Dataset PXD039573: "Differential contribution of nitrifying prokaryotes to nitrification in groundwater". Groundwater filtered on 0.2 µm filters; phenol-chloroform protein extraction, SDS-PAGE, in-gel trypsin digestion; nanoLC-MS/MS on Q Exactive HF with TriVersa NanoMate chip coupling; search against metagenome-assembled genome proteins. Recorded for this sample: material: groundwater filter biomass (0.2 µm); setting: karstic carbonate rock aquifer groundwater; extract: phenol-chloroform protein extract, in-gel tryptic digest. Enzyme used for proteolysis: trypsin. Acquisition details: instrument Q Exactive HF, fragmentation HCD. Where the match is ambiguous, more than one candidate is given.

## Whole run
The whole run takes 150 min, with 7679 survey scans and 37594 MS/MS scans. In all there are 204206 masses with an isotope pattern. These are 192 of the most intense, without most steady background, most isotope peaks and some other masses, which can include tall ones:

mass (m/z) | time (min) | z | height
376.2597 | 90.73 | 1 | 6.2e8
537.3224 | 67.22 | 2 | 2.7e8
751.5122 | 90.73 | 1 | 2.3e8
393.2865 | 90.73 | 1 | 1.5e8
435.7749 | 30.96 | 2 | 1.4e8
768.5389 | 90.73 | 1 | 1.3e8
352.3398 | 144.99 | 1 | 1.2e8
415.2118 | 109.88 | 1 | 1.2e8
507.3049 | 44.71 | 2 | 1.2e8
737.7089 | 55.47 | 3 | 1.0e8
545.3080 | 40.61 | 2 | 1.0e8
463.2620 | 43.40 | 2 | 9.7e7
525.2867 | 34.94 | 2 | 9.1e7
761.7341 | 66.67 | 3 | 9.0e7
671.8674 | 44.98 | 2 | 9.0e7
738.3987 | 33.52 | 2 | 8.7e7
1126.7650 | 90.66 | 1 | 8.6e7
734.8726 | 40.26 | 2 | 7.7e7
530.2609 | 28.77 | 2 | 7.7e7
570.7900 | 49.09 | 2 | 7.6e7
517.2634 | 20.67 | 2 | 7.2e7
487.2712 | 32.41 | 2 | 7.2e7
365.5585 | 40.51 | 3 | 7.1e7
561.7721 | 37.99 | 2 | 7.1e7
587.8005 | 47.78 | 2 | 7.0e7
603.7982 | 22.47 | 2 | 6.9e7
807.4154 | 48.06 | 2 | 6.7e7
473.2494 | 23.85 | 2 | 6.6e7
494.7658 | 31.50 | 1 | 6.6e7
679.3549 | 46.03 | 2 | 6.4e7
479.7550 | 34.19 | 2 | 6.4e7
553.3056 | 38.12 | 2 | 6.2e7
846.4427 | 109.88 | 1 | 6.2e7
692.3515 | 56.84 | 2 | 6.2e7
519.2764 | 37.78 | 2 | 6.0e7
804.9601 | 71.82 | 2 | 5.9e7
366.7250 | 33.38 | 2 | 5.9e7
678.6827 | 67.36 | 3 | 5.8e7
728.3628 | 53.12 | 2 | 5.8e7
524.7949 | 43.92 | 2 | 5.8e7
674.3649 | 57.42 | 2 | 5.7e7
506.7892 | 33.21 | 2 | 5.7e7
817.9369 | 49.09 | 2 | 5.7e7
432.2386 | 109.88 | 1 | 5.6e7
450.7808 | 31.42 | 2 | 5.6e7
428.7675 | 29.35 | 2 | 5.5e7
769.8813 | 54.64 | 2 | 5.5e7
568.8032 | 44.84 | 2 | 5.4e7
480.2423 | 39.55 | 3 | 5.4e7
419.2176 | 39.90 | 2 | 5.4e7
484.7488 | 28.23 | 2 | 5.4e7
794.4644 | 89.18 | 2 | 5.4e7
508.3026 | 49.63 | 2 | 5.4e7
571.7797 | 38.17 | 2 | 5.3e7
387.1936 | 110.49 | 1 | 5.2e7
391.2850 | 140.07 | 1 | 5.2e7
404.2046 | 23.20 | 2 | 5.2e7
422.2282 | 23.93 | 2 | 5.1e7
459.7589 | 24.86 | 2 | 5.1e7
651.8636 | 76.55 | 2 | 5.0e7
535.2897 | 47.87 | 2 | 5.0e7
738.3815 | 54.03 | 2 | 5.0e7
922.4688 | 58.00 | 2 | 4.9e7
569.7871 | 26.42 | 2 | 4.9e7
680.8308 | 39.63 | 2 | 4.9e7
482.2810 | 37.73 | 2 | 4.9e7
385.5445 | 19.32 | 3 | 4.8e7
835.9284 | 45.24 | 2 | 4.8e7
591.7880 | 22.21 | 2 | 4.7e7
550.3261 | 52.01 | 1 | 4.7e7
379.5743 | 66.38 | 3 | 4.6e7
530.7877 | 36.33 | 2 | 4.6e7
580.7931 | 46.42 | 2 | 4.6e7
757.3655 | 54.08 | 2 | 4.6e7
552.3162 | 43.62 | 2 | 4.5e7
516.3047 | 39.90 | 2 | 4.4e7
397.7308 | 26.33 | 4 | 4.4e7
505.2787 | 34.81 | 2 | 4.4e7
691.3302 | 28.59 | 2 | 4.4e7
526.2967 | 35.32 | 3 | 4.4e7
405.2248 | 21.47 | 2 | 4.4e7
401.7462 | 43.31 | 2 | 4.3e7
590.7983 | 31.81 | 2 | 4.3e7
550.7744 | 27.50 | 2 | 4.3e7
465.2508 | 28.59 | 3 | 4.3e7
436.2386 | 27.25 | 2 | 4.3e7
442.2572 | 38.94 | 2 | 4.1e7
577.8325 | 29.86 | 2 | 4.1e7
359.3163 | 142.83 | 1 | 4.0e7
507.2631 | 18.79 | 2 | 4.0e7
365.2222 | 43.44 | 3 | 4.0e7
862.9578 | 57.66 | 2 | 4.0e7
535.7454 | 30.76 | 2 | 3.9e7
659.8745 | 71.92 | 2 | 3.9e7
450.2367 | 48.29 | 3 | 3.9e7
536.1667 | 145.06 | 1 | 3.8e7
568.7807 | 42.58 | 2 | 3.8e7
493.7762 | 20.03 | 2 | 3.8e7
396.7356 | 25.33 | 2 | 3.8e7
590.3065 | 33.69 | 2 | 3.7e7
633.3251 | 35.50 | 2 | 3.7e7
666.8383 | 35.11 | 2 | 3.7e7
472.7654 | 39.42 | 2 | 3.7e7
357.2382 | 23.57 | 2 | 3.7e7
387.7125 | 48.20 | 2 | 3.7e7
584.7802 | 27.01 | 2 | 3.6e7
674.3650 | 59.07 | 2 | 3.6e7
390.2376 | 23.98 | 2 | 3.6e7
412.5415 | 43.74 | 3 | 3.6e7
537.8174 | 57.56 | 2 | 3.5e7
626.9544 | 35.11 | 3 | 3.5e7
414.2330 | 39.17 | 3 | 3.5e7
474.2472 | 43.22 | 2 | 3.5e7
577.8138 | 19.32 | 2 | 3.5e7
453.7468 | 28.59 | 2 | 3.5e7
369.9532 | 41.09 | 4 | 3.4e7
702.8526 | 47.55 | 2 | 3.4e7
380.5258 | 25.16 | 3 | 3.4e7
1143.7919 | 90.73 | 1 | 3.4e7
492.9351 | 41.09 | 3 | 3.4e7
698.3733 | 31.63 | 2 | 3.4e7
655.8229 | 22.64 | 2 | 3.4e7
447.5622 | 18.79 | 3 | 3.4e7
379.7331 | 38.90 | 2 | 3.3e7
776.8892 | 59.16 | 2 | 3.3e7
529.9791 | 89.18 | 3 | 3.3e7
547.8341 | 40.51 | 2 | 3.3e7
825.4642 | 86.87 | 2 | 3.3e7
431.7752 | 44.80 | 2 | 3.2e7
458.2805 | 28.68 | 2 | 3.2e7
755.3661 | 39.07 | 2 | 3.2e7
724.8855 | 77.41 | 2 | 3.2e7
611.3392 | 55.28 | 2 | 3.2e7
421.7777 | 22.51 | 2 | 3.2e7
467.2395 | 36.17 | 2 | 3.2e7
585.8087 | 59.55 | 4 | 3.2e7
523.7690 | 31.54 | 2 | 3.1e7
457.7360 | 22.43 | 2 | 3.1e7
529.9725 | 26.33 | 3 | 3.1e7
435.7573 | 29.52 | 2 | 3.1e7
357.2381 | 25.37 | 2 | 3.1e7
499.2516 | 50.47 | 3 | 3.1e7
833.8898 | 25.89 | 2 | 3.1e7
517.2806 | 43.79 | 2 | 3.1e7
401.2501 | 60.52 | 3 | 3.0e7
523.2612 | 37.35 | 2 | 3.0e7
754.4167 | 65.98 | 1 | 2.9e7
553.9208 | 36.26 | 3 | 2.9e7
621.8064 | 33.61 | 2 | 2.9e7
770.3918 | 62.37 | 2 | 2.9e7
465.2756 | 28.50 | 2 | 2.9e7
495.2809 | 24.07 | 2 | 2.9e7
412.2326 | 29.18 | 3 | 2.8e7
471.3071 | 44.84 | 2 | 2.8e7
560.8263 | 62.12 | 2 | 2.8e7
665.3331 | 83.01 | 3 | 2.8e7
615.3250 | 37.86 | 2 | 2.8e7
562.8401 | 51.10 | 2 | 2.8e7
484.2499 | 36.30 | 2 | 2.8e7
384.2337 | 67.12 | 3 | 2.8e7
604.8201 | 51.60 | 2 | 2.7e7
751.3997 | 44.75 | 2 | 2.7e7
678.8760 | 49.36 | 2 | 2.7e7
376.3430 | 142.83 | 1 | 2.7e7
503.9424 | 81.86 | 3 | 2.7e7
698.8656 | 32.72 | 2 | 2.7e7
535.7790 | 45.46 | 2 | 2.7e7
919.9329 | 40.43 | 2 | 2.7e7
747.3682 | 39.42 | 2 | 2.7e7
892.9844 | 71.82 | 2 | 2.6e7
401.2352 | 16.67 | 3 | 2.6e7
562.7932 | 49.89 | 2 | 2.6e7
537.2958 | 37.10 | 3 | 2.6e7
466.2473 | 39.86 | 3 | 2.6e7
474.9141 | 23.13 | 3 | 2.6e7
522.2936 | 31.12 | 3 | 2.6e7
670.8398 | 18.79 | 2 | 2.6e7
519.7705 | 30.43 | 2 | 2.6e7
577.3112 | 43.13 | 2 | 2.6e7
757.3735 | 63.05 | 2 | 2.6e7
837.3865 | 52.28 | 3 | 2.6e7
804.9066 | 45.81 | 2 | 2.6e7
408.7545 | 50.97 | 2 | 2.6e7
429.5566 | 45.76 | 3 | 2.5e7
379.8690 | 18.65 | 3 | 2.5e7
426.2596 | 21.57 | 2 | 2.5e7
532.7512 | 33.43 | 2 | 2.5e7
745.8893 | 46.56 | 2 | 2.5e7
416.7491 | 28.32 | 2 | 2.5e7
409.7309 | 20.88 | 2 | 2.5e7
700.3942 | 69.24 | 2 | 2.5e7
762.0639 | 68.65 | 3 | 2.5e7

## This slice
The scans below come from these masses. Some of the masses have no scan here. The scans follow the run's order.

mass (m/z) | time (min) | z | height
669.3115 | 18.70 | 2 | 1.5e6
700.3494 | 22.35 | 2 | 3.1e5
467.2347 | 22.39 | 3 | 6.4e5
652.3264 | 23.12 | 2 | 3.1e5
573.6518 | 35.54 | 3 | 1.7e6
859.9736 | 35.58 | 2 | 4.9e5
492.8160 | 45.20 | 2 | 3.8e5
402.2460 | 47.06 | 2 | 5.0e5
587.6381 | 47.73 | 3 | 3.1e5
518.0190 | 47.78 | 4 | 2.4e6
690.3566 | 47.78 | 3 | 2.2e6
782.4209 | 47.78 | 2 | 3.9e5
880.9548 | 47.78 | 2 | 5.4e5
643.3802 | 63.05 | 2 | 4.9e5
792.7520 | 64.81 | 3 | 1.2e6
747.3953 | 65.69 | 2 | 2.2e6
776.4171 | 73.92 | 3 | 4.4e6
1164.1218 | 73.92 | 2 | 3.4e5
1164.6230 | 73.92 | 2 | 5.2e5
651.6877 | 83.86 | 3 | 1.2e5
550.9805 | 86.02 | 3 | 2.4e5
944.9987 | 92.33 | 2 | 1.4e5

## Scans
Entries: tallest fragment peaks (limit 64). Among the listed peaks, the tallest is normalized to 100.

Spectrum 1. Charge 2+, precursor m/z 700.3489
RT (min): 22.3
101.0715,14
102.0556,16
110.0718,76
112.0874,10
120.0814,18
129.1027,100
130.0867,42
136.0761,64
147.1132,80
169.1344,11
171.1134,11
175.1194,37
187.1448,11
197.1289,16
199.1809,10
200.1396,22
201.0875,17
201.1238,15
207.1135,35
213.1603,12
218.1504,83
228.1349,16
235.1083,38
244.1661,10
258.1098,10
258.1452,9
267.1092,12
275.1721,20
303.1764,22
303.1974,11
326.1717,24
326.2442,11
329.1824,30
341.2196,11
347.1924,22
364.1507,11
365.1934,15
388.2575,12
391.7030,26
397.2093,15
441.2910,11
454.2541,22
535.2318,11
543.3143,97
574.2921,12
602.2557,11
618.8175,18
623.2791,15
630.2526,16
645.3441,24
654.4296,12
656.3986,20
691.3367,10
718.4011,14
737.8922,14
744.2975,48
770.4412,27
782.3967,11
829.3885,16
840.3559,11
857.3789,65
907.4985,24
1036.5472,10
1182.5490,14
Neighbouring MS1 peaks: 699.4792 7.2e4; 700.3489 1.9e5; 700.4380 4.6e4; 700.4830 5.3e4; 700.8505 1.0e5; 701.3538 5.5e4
Annotated peaks: y1-H2O at 129.10, y5 at 543.31, y2 at 218.15, y1 at 147.11, Imm-H at 110.07, b7 at 857.38, Imm-Y at 136.08, b6 at 744.30, y1-NH3 at 130.09, b2 at 235.11, a2 at 207.11, y3-H2O at 329.18, y7 at 770.44, y8 at 907.50, PVE internal at 326.17, y8 2+ at 454.25, y3 at 347.19, y2-H2O at 200.14, y6 at 656.40, y11 2+ at 618.82, AE internal at 201.09, Imm-E at 102.06, PV internal at 197.13, NI internal at 228.13, b5 at 630.25, a7 at 829.39, y2-NH3 at 201.12, HNI internal at 365.19, PVEA internal at 397.21, b10 at 1182.55, EH internal at 267.11, y10-H2O 2+ at 574.29, PV-CO internal at 169.13, b7-NH3 at 840.36, a5 at 602.26, b3 at 364.15, precursor-H2O 2+ at 691.34, y9 at 1036.55
Candidate sequences:
  YAEEHNIPVEAK 99%

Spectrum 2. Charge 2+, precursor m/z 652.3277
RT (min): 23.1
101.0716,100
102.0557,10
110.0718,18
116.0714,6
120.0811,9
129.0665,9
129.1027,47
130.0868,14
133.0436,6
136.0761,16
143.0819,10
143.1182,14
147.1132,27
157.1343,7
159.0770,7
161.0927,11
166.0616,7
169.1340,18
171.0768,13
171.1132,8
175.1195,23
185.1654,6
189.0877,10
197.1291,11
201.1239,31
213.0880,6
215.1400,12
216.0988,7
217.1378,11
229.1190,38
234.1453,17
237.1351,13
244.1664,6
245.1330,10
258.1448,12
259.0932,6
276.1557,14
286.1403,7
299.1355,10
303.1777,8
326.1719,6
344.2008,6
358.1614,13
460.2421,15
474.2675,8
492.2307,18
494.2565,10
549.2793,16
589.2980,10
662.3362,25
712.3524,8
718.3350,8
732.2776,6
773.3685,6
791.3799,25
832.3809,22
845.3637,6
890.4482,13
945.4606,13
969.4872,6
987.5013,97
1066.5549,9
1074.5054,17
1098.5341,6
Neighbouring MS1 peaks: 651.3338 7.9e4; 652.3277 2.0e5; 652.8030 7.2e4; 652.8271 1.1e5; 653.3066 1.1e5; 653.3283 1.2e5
Annotated peaks: Imm-Q at 101.07, y9 at 987.50, y1-H2O at 129.10, y1 at 147.11, y6 at 662.34, y7 at 791.38, y4 at 492.23, y10-H2O 2+ at 549.28, y1-NH3 at 130.09, y2 at 276.16, b2-H2O at 171.08, y8 at 890.45, y2-H2O at 258.14, a2 at 161.09, b3-H2O at 299.14, y9 2+ at 494.26, Imm-E at 102.06, b2 at 189.09, VEG internal at 286.14, PVE internal at 326.17, y7-H2O at 773.37, y9-H2O at 969.49, y10-NH3 at 1098.53
Candidate sequences:
  TSQPVEGLTDEK 99%

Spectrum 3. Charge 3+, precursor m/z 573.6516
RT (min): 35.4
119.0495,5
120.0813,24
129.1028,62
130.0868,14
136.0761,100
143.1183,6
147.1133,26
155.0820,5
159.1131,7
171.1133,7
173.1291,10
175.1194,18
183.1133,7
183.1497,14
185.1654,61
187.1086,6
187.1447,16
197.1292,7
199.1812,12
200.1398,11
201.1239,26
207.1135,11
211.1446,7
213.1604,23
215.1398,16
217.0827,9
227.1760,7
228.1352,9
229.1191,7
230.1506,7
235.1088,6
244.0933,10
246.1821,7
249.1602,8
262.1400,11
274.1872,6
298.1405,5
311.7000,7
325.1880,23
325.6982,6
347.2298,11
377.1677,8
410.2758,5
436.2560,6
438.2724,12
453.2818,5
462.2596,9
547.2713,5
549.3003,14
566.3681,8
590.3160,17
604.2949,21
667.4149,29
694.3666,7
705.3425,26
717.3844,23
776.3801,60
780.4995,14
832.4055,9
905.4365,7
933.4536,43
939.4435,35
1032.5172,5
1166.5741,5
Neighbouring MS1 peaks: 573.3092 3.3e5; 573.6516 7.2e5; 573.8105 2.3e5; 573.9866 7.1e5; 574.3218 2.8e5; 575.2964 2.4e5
Annotated peaks: Imm-Y at 136.08, y1-H2O at 129.10, y7 at 776.38, y8 at 939.44, b6 at 667.41, y1 at 147.11, y6 at 705.34, PIN internal at 325.19, y5 at 590.32, b2 at 215.14, a2 at 187.14, b7 at 780.50, y1-NH3 at 130.09, PINI internal at 438.27, y3 at 347.23, y4 at 462.26, y2 at 246.18, b2-H2O at 197.13, b6-NH3 2+ at 325.70, KPIN internal at 453.28, y10 at 1166.57
Candidate sequences:
  LTKPINIYADQDTVK 99%

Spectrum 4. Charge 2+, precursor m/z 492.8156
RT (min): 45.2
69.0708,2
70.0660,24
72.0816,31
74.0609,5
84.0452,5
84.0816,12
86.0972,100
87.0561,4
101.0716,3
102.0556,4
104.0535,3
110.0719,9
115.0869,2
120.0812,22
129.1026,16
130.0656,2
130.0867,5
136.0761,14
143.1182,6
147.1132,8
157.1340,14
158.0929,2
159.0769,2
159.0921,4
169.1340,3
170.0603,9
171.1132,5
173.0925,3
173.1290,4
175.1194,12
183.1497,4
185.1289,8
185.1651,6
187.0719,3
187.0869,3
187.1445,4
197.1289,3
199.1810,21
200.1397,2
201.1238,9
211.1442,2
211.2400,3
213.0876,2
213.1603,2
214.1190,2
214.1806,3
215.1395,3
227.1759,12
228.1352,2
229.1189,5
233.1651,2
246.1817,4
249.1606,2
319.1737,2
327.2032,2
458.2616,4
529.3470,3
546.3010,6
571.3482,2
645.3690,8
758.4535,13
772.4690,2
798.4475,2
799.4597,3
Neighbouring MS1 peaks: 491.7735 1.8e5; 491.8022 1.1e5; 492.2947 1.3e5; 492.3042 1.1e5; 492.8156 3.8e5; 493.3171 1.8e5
Annotated peaks: Imm-L/I at 86.10, Imm-V at 72.08, a2 at 199.18, y7 at 758.45, b2 at 227.18, y1 at 175.12, LS internal at 201.12, y6 at 645.37, LV-CO internal at 185.17, y5 at 546.30, LS-CO internal at 173.13, Imm-N at 87.06, LV internal at 213.16, NL-CO internal at 200.14, y1-NH3 at 158.09, NL internal at 228.14, VN internal at 214.12, y3 at 319.17, LVN internal at 327.20
Candidate sequences:
  LLLVNLSGR 75%

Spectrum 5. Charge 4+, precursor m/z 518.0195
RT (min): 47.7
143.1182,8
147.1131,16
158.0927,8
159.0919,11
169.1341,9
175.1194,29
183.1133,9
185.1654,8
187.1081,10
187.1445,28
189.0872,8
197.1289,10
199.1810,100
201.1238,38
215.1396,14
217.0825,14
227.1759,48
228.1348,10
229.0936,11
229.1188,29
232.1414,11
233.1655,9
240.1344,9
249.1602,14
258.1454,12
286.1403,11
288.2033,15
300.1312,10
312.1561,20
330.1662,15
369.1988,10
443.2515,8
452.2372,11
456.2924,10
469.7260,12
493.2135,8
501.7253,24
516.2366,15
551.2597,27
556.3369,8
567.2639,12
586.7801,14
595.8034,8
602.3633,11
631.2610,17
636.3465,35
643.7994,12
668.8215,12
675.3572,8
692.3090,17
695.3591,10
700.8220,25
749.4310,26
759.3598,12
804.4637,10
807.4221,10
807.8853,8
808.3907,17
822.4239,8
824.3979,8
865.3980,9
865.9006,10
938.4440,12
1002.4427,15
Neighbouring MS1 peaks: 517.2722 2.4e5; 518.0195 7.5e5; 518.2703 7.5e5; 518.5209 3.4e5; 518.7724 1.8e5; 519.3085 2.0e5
Annotated peaks: a2 at 199.18, b2 at 227.18, y1 at 175.12, y12 2+ at 700.82, IDT-H2O internal at 312.16, y12-NH3 2+ at 692.31, IDT internal at 330.17, y10 2+ at 586.78, y11 2+ at 643.80, y2 at 232.14, y15 2+ isotope at 865.90, y3 at 369.20, y15 2+ at 865.40, LIDT internal at 443.25, y14 2+ at 807.89, y1-NH3 at 158.09, b5 at 556.34
Candidate sequences:
  LLIDTINNTVNDKDMHGR 99%

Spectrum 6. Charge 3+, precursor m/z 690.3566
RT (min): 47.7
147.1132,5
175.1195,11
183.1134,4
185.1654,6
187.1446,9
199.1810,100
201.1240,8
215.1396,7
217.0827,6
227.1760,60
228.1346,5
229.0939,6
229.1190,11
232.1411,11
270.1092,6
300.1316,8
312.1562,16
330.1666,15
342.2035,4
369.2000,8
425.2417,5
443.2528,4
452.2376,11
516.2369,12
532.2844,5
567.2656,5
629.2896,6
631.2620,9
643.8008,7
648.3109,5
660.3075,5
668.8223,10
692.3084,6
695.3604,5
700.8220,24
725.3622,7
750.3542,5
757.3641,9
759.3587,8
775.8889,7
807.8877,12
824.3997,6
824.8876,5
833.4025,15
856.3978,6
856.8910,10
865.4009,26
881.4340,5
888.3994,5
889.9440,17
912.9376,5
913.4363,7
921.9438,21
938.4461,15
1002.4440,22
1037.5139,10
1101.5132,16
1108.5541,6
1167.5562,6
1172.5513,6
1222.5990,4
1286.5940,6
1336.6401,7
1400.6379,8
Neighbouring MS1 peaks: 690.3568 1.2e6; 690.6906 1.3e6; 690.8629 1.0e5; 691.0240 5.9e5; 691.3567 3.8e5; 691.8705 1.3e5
The same neutral mass as scan 5, at another charge and at about the same time. Recurring here: scan 5's b2, y1, y2, y3, y11 2+, y12 2+, y14 2+ and y15 2+.
Annotated peaks: a2 at 199.18, b2 at 227.18, y15 2+ at 865.40, y12 2+ at 700.82, y16 2+ at 921.94, IDT-H2O internal at 312.16, IDT internal at 330.17, y14 2+ at 807.89, ID internal at 229.12, y2 at 232.14, y1 at 175.12, y15-NH3 2+ at 856.89, TI-CO internal at 187.14, y13 2+ at 757.36, y3 at 369.20, y12 at 1400.64, TV internal at 201.12, y16-NH3 2+ at 913.44, TI internal at 215.14, y11 2+ at 643.80, y12-NH3 2+ at 692.31, y10 at 1172.55, y15-H2O 2+ at 856.40, y11 at 1286.59, NN internal at 229.09, DT internal at 217.08, IN internal at 228.13, y16-H2O 2+ at 912.94, LID internal at 342.20, TV-H2O internal at 183.11, LIDT internal at 443.25
Candidate sequences:
  LLIDTINNTVNDKDMHGR 99%

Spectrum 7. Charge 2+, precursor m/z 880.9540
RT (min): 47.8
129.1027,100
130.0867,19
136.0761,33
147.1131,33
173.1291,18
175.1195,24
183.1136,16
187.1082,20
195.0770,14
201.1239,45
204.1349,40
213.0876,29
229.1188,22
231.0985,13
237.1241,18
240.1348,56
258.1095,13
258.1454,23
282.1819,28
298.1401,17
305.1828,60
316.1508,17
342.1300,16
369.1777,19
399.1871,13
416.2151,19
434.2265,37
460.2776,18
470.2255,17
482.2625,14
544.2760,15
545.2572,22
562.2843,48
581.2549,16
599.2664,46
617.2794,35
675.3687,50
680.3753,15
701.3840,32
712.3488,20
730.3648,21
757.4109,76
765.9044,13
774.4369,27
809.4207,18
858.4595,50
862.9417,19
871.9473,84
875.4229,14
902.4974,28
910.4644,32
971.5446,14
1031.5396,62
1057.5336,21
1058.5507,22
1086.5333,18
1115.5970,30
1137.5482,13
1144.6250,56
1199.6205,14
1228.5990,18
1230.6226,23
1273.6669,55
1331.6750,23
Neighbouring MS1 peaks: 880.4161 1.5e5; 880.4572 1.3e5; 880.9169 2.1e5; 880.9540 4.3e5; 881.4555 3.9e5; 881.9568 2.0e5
Annotated peaks: y1-H2O at 129.10, precursor-H2O 2+ at 871.95, y7-NH3 at 757.41, y9 at 1031.54, y3 at 305.18, y10 at 1144.63, EK-H2O internal at 240.13, y11 at 1273.67, y6 at 675.37, y5 at 562.28, b5-H2O at 599.27, y2 at 204.13, y4 at 434.23, b5 at 617.28, y1 at 147.11, y12 2+ at 701.38, b2-H2O at 213.09, y8 at 902.50, y7 at 774.44, EK internal at 258.15, y5-NH3 at 545.26, b6 at 730.36, b6-H2O at 712.35, y2-NH3 at 187.11, y1-NH3 at 130.09, y4-H2O at 416.22, b9 at 1086.53, b4-H2O at 470.23, b3-H2O at 342.13, y5-H2O at 544.28, b10 at 1199.62, b2 at 231.10, EQ internal at 258.11, y13 2+ at 765.90
Candidate sequences:
  ETEKEIEQVIQETGK 99%

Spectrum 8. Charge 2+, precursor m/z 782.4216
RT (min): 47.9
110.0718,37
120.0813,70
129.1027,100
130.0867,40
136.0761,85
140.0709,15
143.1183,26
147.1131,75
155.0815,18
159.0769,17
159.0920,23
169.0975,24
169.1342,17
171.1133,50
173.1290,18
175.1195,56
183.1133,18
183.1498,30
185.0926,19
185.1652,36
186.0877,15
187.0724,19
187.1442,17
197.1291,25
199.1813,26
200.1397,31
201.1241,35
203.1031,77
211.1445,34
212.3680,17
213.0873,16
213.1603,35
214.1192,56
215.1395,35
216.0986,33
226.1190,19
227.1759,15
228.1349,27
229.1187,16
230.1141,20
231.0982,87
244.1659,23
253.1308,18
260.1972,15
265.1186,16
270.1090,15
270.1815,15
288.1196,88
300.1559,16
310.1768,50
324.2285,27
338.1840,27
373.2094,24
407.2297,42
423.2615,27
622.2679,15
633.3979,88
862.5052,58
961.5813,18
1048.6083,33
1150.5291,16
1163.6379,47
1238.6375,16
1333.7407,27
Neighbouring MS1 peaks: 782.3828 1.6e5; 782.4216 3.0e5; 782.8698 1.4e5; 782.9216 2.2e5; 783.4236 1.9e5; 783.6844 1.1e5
Annotated peaks: y1-H2O at 129.10, y5 at 633.40, b3 at 288.12, b2 at 231.10, Imm-Y at 136.08, a2 at 203.10, y1 at 147.11, y7 at 862.51, y2 at 310.18, y10 at 1163.64, y1-NH3 at 130.09, y9 at 1048.61, y3 at 423.26, y12 at 1333.74, PII internal at 324.23, y8 at 961.58, b2-H2O at 213.09, EGL internal at 300.16, b3-H2O at 270.11
Candidate sequences:
  TEGLDSVTQPIIYK 99%

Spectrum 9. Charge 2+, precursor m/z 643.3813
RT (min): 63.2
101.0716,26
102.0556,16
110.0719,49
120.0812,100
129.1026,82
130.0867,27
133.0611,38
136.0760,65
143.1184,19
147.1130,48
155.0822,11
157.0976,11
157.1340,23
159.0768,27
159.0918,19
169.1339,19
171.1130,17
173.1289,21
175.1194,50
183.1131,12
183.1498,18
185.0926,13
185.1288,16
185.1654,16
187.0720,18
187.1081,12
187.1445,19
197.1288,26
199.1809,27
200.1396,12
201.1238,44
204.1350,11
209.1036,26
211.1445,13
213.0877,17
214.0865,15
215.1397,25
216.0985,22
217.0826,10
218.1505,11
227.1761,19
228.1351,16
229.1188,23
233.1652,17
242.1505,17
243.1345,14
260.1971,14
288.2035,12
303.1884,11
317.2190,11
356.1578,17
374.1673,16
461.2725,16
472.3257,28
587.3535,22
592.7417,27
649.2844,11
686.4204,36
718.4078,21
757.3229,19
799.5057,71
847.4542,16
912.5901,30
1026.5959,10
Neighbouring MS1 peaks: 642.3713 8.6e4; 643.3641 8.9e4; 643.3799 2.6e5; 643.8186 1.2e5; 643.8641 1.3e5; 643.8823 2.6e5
Annotated peaks: y7 at 799.51, y1 at 175.12, y6 at 686.42, y8 at 912.59, y4 at 472.33, b2 at 159.08, Imm-Q at 101.07, y5 at 587.35, b4-H2O at 356.16, b4 at 374.17, y2 at 288.20
Candidate sequences:
  TGSQILVDALIR 99%

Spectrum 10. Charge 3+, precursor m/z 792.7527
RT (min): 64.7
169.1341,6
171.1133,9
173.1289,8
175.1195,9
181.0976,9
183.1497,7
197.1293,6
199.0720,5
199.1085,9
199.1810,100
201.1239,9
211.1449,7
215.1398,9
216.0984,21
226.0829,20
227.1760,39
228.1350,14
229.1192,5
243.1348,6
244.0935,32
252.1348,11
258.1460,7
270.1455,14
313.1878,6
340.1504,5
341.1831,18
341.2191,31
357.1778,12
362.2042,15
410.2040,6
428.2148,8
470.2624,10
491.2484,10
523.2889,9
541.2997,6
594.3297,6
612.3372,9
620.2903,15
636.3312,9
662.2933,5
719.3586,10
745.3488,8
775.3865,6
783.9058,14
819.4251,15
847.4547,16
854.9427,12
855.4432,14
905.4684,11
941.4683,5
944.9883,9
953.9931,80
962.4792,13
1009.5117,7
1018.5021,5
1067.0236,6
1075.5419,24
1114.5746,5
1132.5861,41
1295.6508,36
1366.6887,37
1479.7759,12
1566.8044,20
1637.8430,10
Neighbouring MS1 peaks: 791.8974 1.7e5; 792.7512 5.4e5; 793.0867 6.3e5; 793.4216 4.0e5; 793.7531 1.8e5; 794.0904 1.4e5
Annotated peaks: a2 at 199.18, y18 2+ at 953.99, y10 at 1132.59, b2 at 227.18, y12 at 1366.69, y11 at 1295.65, NE internal at 244.09, b3 at 341.22, SQ internal at 216.10, NE-H2O internal at 226.08, y14 at 1566.80, PTAA internal at 341.18, y7 at 847.45, y3 at 362.20, y5 at 620.29, y15 2+ at 819.43, IN internal at 228.14, y16 2+ isotope at 855.44, PTA internal at 270.15, y14 2+ at 783.91, y8 at 962.48, y16 2+ at 854.94, INE internal at 357.18, y13 at 1479.78, y17 2+ at 905.47, PTA-H2O internal at 252.13, y15 at 1637.84, y4 at 491.25, y6 at 719.36, b4 at 470.26, GL internal at 171.11, SL internal at 201.12, y18-H2O 2+ at 944.99, PT internal at 199.11, PT-H2O internal at 181.10, PTAAS internal at 428.21, SL-CO internal at 173.13, y2-NH3 at 258.15, y19-H2O 2+ at 1009.51, y20-NH3 2+ at 1067.02, y14-NH3 2+ at 775.39, PTAASL internal at 541.30, y10-H2O at 1114.57, LD internal at 229.12
Candidate sequences:
  IINEPTAASLAYGLDKVEESQK 99%

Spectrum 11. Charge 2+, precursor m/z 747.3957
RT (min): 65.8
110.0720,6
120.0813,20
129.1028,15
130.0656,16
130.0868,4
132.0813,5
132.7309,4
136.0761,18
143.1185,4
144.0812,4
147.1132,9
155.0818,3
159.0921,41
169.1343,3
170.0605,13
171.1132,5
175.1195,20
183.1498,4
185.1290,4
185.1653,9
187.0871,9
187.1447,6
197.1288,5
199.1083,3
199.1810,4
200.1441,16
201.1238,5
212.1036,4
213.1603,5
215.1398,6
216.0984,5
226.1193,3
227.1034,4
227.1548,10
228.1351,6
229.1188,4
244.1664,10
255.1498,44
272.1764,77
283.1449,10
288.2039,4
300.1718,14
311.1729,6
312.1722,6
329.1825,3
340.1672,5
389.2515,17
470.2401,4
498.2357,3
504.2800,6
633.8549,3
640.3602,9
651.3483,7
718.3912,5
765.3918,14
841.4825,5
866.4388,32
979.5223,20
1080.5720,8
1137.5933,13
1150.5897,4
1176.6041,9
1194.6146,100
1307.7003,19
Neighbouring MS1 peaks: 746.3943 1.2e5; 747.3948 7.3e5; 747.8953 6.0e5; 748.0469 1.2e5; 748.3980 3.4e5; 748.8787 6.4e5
Annotated peaks: y11 at 1194.61, a2 at 272.18, Imm-W at 159.09, y7 at 866.44, Imm-F at 120.08, y1 at 175.12, y8 at 979.52, y12 at 1307.70, y3 at 389.25, b2 at 300.17, y6 at 765.39, y10 at 1137.59, y11-H2O at 1176.60, y9 at 1080.57, y5 at 651.35, LTN-H2O internal at 311.17, TL internal at 215.14, y4 at 504.28, TL-CO internal at 187.14, LGG internal at 228.14, TN internal at 216.10, LG internal at 171.11, TL-H2O internal at 197.13, LG-CO internal at 143.12, y2 at 288.20, LTN internal at 329.18
Candidate sequences:
  WLGGTLTNFDTIR 99%

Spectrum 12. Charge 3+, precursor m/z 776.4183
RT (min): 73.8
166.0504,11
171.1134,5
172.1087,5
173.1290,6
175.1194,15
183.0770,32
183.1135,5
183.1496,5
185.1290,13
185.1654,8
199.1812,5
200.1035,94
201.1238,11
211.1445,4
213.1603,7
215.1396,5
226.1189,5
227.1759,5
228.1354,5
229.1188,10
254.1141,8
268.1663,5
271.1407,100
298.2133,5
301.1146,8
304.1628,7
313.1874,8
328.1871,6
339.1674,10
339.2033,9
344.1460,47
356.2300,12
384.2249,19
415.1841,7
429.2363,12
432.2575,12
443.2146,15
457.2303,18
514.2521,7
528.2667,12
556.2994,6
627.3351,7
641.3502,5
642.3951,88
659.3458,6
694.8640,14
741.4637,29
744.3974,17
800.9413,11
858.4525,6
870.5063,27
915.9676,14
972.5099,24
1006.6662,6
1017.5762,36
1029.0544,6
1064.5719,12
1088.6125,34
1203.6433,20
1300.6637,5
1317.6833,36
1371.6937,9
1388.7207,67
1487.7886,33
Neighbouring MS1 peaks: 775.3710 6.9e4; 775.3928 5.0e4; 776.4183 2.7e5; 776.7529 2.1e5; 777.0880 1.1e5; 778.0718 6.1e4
Annotated peaks: b3 at 271.14, b2 at 200.10, y5 at 642.40, y12 at 1388.72, LDD internal at 344.15, y11 at 1317.68, y8 at 1017.58, y9 at 1088.61, y13 at 1487.79, b2-NH3 at 183.08, y6 at 741.46, y7 at 870.51, y17 2+ at 972.51, y10 at 1203.64, b4 at 384.22, ILDD internal at 457.23, y13 2+ at 744.40, DDIV internal at 443.21, y1 at 175.12, y16 2+ at 915.97, y12 2+ at 694.86, AI internal at 185.13, a4 at 356.23, y3 at 432.26, y19 2+ at 1064.57, y14 2+ at 800.94, LD-CO internal at 201.12, LD internal at 229.12, y12-NH3 at 1371.69, AND internal at 301.11, y5-NH3 2+ at 313.19, IV-CO internal at 185.17, b3-NH3 at 254.11, IV internal at 213.16, y2 at 304.16, y15 2+ at 858.45, y18 2+ at 1029.05, DIV internal at 328.19, y11 2+ at 659.35, IL-CO internal at 199.18, PI-CO internal at 183.15, AIL internal at 298.21, a2 at 172.11, y11-NH3 at 1300.66, IL internal at 227.18, VA internal at 171.11, PI internal at 211.14
Candidate sequences:
  AQAILDDIVANDAFEVPIKER 99%

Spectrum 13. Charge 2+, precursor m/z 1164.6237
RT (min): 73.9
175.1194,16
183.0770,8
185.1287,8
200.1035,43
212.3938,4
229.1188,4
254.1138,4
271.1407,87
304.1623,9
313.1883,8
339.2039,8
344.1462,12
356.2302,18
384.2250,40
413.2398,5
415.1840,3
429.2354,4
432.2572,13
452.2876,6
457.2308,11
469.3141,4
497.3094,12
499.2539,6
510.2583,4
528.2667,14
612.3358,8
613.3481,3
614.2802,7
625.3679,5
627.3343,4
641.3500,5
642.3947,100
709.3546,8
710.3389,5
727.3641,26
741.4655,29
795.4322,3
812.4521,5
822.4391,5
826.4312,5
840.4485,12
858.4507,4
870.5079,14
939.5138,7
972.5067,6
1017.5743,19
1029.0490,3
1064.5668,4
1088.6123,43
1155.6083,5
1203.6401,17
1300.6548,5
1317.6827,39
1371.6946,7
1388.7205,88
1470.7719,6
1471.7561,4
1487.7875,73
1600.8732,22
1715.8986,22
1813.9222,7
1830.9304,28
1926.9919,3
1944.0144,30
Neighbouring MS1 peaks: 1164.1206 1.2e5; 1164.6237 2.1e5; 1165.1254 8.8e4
Annotated peaks: y5 at 642.39, y12 at 1388.72, b3 at 271.14, y13 at 1487.79, y9 at 1088.61, b2 at 200.10, b4 at 384.23, y11 at 1317.68, y17 at 1944.01, y6 at 741.47, y16 at 1830.93, b7 at 727.36, y14 at 1600.87, y15 at 1715.90, y8 at 1017.57, a4 at 356.23, y10 at 1203.64, y1 at 175.12, y7 at 870.51, y3 at 432.26, b8 at 840.45, LDD internal at 344.15, b5 at 497.31, ILDD internal at 457.23, y2 at 304.16, QAI internal at 313.19, b2-NH3 at 183.08, b7-H2O at 709.35, b6 at 612.34, AI internal at 185.13, y12-NH3 at 1371.69, b9 at 939.51, y13-NH3 at 1470.77, y17 2+ at 972.51, a8 at 812.45, AILD internal at 413.24, y5-NH3 at 625.37, b7-NH3 at 710.34, precursor-NH3 2+ at 1155.61, y11-NH3 at 1300.65, b8-H2O at 822.44, y15 2+ at 858.45, b3-NH3 at 254.11, a5 at 469.31, y19 2+ at 1064.57, LD internal at 229.12, y17-NH3 at 1926.99, y18 2+ at 1029.05
Candidate sequences:
  AQAILDDIVANDAFEVPIKER as its M+1 isotope 99%

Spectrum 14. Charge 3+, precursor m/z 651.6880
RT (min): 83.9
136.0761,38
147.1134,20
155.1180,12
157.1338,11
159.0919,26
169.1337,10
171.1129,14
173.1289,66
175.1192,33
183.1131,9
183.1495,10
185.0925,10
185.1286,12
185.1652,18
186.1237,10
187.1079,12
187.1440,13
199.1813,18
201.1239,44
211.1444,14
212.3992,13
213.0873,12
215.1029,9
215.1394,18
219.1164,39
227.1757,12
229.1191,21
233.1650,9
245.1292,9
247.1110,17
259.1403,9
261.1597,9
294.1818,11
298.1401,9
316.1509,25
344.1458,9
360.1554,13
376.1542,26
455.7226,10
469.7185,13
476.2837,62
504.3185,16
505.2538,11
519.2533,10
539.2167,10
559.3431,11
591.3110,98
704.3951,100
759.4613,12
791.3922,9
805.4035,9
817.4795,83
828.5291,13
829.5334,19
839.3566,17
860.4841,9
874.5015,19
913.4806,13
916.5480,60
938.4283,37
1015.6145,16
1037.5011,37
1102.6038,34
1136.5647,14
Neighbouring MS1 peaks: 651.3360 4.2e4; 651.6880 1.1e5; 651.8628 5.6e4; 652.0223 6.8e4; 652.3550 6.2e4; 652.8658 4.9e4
Annotated peaks: y6 at 704.40, y5 at 591.31, y7 at 817.48, SI-CO internal at 173.13, y4 at 476.28, y8 at 916.55, SI internal at 201.12, a2 at 219.12, Imm-Y at 136.08, b8 at 938.43, b9 at 1037.50, y1 at 175.12, b3 at 376.15, LDS internal at 316.15, VE internal at 229.12, IT internal at 215.14, LL-CO internal at 199.18, b7 at 839.36, b2 at 247.11, y9 at 1015.61, b10 at 1136.56, IT-CO internal at 187.14, b8 2+ at 469.72, LL internal at 227.18, DV-CO internal at 187.11, y3-H2O 2+ at 186.12, b4 at 539.22, b9 2+ at 519.25, LDS-H2O internal at 298.14, y2-NH3 at 259.14, b2-CH4SO at 183.11, DV internal at 215.10
Candidate sequences:
  M[Oxidation]VEYGKDVVVLLDSITR 99%

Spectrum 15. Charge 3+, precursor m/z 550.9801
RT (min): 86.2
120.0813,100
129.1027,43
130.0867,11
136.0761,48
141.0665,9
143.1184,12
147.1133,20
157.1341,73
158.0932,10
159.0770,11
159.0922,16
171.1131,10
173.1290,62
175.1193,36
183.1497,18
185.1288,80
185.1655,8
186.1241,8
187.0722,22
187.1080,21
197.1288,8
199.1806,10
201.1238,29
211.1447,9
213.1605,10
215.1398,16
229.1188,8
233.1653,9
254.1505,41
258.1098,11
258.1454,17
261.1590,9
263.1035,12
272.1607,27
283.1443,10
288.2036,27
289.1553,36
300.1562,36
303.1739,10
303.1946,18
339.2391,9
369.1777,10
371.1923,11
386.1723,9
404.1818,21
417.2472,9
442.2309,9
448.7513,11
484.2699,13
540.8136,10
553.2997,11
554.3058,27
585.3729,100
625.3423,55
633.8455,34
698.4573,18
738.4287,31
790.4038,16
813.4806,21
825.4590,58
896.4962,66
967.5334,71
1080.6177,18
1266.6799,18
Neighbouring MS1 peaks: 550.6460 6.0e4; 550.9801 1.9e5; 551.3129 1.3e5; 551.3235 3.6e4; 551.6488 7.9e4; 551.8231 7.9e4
Annotated peaks: b2 at 185.13, a2 at 157.13, y9 at 967.53, y8 at 896.50, SI-CO internal at 173.13, y7 at 825.46, y5 at 625.34, b3-H2O at 254.15, y1 at 175.12, IGE internal at 300.16, y12 2+ at 633.85, y6 at 738.43, SI internal at 201.12, y4 at 554.31, b3 at 272.16, y2 at 288.20, GE internal at 187.07, y12 at 1266.68, y10 at 1080.62, SIG internal at 258.15, y9 2+ at 484.27, IG-CO internal at 143.12, GELA internal at 371.19, y8 2+ at 448.75, b6-H2O at 553.30, AS internal at 159.08, IG internal at 171.11, y1-NH3 at 158.09, y10 2+ at 540.81, y3 at 417.25, AS-H2O internal at 141.07
Candidate sequences:
  LASIGELAASIAHEIR 99%

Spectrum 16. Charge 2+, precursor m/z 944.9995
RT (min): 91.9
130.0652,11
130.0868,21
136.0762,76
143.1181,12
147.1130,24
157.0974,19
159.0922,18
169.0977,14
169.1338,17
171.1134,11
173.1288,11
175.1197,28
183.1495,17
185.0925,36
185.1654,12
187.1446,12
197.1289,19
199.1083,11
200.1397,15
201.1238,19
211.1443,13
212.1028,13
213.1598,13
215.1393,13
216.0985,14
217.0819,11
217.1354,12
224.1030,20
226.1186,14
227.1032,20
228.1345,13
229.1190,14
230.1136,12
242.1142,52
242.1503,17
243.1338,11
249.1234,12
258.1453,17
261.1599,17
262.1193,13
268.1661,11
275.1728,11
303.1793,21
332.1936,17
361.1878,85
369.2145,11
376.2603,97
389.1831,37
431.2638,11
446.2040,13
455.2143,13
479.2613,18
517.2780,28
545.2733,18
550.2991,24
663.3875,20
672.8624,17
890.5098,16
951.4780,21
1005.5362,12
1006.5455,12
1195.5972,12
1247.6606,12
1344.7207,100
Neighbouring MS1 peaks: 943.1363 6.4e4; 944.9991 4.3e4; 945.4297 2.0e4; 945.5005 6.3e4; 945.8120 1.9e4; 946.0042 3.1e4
Annotated peaks: y12 at 1344.72, PSG internal at 242.11, PSGF internal at 389.18, a6 at 517.28, y1 at 147.11, y5 at 550.30, y1-NH3 at 130.09, PSG-H2O internal at 224.10, y6 at 663.39, b2 at 157.10, y4 at 479.26, b6 at 545.27, y12 2+ at 672.86, y2-NH3 at 258.15, LAG internal at 242.15, y8 at 890.51, PELD internal at 455.21, y11 at 1247.66, y9 isotope at 1006.55, y9 at 1005.54, y2 at 275.17
Candidate sequences:
  GVPSGFPELDNLLAGFQK 98%

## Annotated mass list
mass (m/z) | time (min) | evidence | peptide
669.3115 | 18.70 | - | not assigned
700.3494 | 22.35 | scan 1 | YAEEHNIPVEAK
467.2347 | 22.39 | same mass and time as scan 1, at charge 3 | YAEEHNIPVEAK
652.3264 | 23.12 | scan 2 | TSQPVEGLTDEK
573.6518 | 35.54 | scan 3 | LTKPINIYADQDTVK
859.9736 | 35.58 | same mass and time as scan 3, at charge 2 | LTKPINIYADQDTVK
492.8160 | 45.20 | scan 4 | LLLVNLSGR (uncertain)
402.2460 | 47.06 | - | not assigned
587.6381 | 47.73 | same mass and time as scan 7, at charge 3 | ETEKEIEQVIQETGK
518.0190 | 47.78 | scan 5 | LLIDTINNTVNDKDMHGR
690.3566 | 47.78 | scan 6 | LLIDTINNTVNDKDMHGR
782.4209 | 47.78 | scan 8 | TEGLDSVTQPIIYK
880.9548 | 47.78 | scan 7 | ETEKEIEQVIQETGK
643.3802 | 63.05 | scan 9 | TGSQILVDALIR
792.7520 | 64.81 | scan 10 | IINEPTAASLAYGLDKVEESQK
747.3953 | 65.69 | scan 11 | WLGGTLTNFDTIR
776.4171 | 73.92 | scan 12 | AQAILDDIVANDAFEVPIKER
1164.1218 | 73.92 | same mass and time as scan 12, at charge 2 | AQAILDDIVANDAFEVPIKER
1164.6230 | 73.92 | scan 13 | AQAILDDIVANDAFEVPIKER as its M+1 isotope
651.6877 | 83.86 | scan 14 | M[Oxidation]VEYGKDVVVLLDSITR
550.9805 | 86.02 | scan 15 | LASIGELAASIAHEIR
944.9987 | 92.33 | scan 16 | GVPSGFPELDNLLAGFQK